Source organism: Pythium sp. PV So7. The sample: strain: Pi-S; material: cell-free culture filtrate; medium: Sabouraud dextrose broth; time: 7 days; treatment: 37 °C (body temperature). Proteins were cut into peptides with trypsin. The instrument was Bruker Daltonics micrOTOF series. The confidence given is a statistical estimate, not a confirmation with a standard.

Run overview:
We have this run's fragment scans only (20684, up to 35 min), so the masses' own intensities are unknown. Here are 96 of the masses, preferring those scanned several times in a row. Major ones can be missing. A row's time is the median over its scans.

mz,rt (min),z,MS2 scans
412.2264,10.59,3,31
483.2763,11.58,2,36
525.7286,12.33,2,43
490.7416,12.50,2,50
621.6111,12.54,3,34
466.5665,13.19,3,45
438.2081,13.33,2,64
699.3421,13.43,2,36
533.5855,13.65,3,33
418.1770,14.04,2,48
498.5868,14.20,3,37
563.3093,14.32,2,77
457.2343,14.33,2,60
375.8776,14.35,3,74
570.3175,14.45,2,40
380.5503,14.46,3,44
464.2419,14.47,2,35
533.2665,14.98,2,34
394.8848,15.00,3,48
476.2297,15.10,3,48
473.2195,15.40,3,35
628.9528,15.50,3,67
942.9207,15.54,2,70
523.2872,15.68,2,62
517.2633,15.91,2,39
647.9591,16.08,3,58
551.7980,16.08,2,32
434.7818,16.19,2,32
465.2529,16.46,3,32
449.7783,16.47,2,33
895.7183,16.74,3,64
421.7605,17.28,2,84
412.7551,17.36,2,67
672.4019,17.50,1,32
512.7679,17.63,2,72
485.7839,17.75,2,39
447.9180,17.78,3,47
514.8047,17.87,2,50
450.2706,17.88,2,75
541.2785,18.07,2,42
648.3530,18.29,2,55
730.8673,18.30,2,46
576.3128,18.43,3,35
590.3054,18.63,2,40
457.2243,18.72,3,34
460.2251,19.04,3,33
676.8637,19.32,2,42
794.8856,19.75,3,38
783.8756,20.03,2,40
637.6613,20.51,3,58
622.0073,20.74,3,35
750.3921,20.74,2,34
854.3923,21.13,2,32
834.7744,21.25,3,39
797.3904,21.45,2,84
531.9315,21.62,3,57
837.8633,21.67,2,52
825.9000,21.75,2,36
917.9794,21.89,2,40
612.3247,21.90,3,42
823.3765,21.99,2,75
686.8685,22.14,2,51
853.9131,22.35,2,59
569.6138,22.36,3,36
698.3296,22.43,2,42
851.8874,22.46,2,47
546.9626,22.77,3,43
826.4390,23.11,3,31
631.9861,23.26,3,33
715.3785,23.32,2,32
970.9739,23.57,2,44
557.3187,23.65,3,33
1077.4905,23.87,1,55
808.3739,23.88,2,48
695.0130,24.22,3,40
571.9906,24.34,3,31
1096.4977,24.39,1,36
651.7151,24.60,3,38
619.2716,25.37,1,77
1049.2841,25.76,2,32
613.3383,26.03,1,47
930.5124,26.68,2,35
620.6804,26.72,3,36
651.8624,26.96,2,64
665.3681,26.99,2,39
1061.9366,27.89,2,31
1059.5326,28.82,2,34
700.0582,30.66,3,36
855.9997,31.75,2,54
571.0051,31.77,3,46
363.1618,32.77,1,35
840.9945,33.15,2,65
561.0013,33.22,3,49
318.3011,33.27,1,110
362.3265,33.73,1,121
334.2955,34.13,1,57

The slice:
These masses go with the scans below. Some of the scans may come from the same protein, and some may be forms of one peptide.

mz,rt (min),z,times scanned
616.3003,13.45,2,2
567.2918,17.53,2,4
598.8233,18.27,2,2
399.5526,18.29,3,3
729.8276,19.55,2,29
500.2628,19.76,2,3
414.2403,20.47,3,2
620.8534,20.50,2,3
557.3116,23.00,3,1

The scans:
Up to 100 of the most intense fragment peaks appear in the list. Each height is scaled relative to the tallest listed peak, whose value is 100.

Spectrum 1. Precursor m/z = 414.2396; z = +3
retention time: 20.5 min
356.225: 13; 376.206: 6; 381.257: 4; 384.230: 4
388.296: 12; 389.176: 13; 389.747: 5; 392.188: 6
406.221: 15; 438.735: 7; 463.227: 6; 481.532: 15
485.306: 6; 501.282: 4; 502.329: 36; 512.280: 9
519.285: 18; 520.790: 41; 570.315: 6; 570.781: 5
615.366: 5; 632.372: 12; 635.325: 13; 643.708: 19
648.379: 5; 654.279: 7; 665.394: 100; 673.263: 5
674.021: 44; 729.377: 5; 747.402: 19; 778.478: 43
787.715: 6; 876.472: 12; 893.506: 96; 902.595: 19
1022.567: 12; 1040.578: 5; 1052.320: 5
Peak annotations: 665.394 y5; 893.506 y7; 778.478 y6; 520.790 y8 2+; 502.329 y4; 356.225 internal-NKI; 876.472 y7-NH3; 388.296 y3; 1022.567 y8-H2O; 512.280 y8-NH3 2+; 463.227 b4; 485.306 y4-NH3; 648.379 y5-NH3; 1040.578 y8; 389.747 y6 2+
Putative peptide: TVFDIYNKIK (prob. 99%)
Protein: Annexin (P43SY_001943, A0AAD5LT56, Pythium insidiosum)

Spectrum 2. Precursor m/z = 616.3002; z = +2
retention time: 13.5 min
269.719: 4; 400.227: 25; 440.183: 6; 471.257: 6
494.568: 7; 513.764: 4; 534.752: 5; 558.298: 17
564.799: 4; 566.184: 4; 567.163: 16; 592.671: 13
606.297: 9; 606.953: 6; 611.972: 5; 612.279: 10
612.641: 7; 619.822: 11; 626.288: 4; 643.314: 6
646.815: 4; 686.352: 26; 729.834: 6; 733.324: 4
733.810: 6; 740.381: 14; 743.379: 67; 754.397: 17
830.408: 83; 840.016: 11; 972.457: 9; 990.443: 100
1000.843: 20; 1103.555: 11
Peak annotations: 990.443 y11; 830.408 y10; 743.379 y9; 686.352 y8; 400.227 y4; 558.298 y6
Putative peptide: GAIC(+57.02)SGAGSAPAGR (prob. 90%)
Protein: Carbohydrate-binding protein (P43SY_007041, A0AAD5LWK1, Pythium insidiosum)

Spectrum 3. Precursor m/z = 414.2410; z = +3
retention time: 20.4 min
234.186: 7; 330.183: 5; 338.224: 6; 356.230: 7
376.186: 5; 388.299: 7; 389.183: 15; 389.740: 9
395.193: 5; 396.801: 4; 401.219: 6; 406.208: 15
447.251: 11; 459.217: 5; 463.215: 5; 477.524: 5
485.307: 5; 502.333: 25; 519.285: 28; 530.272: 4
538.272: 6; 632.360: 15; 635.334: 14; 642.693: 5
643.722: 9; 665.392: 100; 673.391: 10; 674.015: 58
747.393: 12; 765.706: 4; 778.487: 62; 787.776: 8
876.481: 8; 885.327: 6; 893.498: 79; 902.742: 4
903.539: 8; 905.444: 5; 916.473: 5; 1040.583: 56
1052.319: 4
Same precursor as scan 1 and at about the same time. The peaks in common include scan 1's y3, y4, y5, y6, y6 2+, y7 and y8.
Peak annotations: 665.392 y5; 893.498 y7; 778.487 y6; 1040.583 y8; 519.285 internal-IYNK; 502.333 y4; 406.208 internal-YNK; 447.251 y7 2+; 389.740 y6 2+; 876.481 y7-NH3; 388.299 y3; 463.215 b4; 485.307 y4-NH3; 330.183 b3-H2O; 376.186 internal-FDI
Putative peptide: TVFDIYNKIK (prob. 99%)
Protein: Annexin (P43SY_001943, A0AAD5LT56, Pythium insidiosum)

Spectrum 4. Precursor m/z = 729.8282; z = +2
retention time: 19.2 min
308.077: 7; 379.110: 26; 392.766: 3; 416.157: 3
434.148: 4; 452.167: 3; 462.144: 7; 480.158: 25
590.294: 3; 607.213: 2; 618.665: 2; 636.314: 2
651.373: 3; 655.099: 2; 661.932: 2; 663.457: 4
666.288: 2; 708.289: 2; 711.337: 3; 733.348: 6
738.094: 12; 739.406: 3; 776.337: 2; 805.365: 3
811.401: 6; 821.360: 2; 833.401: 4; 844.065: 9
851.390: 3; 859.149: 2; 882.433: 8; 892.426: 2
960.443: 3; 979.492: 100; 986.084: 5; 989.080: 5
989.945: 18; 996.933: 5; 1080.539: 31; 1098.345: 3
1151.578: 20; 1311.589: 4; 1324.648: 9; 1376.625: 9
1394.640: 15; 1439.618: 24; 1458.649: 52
Peak annotations: -
Putative peptide: not identified

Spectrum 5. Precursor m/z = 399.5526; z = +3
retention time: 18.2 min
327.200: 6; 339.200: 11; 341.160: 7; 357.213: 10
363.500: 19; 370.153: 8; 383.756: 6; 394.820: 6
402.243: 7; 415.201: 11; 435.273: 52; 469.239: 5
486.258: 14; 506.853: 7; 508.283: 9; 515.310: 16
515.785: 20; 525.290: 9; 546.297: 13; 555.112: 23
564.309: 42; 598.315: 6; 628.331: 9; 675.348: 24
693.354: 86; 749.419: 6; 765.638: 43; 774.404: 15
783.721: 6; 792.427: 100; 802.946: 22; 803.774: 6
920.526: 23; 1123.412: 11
Peak annotations: 792.427 y6; 693.354 y5; 435.273 y3; 564.309 y4; 675.348 y5-H2O; 920.526 y7; 774.404 y6-H2O; 486.258 internal-EKVE; 546.297 y4-H2O; 357.213 internal-EKV; 525.290 y8 2+
Putative peptide: FEKVEEFIR (prob. 99%)
Protein: Thioredoxin domain-containing protein (P43SY_002109, A0AAD5M890, Pythium insidiosum)

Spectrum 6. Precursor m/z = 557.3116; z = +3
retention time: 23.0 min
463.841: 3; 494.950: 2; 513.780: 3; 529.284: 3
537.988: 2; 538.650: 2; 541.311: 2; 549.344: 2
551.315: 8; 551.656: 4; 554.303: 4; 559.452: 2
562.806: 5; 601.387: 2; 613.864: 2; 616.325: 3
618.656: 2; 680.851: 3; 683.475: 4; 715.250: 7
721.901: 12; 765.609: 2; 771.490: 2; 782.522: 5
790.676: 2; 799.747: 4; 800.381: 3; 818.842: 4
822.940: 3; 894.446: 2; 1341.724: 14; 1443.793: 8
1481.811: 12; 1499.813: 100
Peak annotations: 1499.813 y14; 1341.724 b13; 721.901 y13 2+; 1481.811 y14-H2O; 551.315 parent-H2O 3+; 782.522 y7; 549.344 y10 2+; 613.864 y11 2+
Putative peptide: GLGTDEDSLVKILGPR (prob. 90%)
Protein: Annexin (P43SY_001943, A0AAD5LT56, Pythium insidiosum)

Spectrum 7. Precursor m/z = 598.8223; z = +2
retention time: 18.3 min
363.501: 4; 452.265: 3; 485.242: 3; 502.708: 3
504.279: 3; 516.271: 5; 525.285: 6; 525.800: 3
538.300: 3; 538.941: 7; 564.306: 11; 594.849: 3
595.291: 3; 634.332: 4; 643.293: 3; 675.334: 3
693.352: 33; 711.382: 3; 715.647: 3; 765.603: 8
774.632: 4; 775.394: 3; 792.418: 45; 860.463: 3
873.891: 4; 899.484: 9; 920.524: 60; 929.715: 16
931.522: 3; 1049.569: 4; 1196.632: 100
Same neutral mass as scan 5, at another charge and at about the same time. Recurring here: scan 5's y4, y5, y6, y7 and y8 2+.
Peak annotations: 1196.632 parent; 920.524 y7; 792.418 y6; 693.352 y5; 564.306 y4; 525.285 y8 2+; 516.271 y8-H2O 2+; 1049.569 y8; 675.334 y5-H2O; 775.394 y6-NH3; 504.279 b4
Putative peptide: FEKVEEFIR (prob. 99%)
Protein: Thioredoxin domain-containing protein (P43SY_002109, A0AAD5M890, Pythium insidiosum)

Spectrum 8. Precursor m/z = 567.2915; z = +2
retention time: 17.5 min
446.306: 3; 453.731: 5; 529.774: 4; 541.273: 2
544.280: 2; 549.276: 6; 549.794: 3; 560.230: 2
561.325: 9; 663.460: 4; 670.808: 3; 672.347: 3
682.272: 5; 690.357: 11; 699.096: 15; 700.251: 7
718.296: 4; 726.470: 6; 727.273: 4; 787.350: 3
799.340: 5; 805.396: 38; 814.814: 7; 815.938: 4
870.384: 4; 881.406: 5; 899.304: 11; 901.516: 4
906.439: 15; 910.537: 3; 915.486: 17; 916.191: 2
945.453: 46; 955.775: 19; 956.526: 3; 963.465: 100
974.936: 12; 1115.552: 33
Peak annotations: 963.465 y9; 945.453 y9-H2O; 805.396 y7; 906.439 y8; 690.357 y6; 561.325 y5; 453.731 y8 2+; 870.384 b9-H2O; 529.774 y10-H2O 2+; 446.306 y4; 672.347 y6-H2O
Putative peptide: GLGTDEDSLVK (prob. 99%)
Protein: Annexin (P43SY_001943, A0AAD5LT56, Pythium insidiosum)

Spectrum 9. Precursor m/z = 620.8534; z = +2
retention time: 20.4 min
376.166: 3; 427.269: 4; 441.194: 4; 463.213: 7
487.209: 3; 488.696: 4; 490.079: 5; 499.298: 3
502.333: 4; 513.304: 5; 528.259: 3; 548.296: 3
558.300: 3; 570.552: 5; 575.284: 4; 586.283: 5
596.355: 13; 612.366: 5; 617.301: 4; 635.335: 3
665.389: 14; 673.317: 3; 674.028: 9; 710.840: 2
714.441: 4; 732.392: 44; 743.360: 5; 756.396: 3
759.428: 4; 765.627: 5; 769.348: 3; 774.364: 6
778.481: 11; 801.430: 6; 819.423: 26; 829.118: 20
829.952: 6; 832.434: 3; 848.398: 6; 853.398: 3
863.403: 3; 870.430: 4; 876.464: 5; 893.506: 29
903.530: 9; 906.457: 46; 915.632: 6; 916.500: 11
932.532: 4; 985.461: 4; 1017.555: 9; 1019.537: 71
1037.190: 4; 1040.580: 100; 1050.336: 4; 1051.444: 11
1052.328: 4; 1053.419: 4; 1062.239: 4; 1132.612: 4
The same neutral mass as scan 1, at another charge and at about the same time. The peaks in common include that scan's y4, y5, y6, y7 and y8.
Peak annotations: 1040.580 y8; 893.506 y7; 665.389 y5; 778.481 y6; 463.213 b4; 502.333 y4; 558.300 b5-H2O; 853.398 b7
Putative peptide: TVFDIYNKIK (prob. 99%)
Protein: Annexin (P43SY_001943, A0AAD5LT56, Pythium insidiosum)

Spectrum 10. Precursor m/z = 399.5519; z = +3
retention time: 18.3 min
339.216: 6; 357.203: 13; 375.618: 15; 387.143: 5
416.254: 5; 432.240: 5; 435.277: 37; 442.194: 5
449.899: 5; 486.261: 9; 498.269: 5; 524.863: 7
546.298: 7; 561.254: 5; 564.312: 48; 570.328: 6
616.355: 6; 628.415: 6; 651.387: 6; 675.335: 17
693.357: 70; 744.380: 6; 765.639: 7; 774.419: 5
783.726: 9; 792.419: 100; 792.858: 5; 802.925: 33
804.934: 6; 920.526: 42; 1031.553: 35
The same precursor as scan 5 and at about the same time. Recurring here: scan 5's y3, y4, y5, y6 and y7.
Peak annotations: 792.419 y6; 693.357 y5; 564.312 y4; 920.526 y7; 435.277 y3; 1031.553 y8-H2O; 675.335 y5-H2O; 546.298 y4-H2O; 774.419 y6-H2O
Putative peptide: FEKVEEFIR (prob. 99%)
Protein: Thioredoxin domain-containing protein (P43SY_002109, A0AAD5M890, Pythium insidiosum)

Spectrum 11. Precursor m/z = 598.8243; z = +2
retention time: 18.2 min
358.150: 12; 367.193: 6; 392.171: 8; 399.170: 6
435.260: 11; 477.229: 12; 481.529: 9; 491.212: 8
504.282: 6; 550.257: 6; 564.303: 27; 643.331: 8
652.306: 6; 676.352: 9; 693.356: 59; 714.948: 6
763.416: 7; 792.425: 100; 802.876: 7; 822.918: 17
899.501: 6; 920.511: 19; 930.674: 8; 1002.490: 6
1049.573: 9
The same neutral mass as scan 10, in a different charge state and at about the same time. The peaks in common include that scan's y4, y5, y6 and y7.
Peak annotations: 792.425 y6; 693.356 y5; 564.303 y4; 920.511 y7; 1049.573 y8; 504.282 b4
Putative peptide: FEKVEEFIR (prob. 99%)
Protein: Thioredoxin domain-containing protein (P43SY_002109, A0AAD5M890, Pythium insidiosum)

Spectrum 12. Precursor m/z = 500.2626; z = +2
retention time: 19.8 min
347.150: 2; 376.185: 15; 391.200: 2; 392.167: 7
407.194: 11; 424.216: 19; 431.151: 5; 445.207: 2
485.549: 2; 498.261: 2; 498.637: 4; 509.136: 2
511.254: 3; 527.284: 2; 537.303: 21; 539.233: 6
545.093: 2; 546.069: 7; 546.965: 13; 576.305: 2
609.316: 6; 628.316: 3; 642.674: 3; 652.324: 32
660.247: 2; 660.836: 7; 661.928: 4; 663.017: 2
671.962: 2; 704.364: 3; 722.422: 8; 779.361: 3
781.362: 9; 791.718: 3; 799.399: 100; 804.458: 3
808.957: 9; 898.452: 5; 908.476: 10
Relative to scan 9, this peptide measures about 241.18 Da lighter. Shifted by that mass: that scan's y5 to 424.216 (y3 here), y6 to 537.303 (y4 here), y7 to 652.324 (y5 here), y8 to 799.399 (y6 here).
Peak annotations: 799.399 y6; 652.324 y5; 537.303 y4; 424.216 y3; 376.185 internal-FDI; 407.194 y3-NH3; 898.452 y7; 576.305 b5; 445.207 b4-H2O; 391.200 y6-H2O 2+
Putative peptide: TVFDIYNK (prob. 99%)
Protein: Annexin (P43SY_001943, A0AAD5LT56, Pythium insidiosum)

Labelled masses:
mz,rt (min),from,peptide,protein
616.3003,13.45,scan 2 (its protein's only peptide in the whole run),GAIC(+57.02)SGAGSAPAGR,Carbohydrate-binding protein (A0AAD5LWK1) (rests on one peptide)
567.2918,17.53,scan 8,GLGTDEDSLVK,Annexin (A0AAD5LT56)
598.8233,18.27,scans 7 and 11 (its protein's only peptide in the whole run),FEKVEEFIR,Thioredoxin domain-containing protein (A0AAD5M890) (rests on one peptide)
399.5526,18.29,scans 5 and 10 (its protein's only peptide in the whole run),FEKVEEFIR,Thioredoxin domain-containing protein (A0AAD5M890) (rests on one peptide)
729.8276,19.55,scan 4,unlabelled,-
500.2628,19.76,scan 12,TVFDIYNK,Annexin (A0AAD5LT56)
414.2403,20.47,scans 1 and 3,TVFDIYNKIK,Annexin (A0AAD5LT56)
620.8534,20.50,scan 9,TVFDIYNKIK,Annexin (A0AAD5LT56)
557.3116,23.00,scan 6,GLGTDEDSLVKILGPR,Annexin (A0AAD5LT56)

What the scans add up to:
- Scans 1, 3, 6, 8, 9 and 12: 4 peptides of Annexin (P43SY_001943, A0AAD5LT56, Pythium insidiosum). These scans cover residues 8-17 and 37-52 of its 332 residues.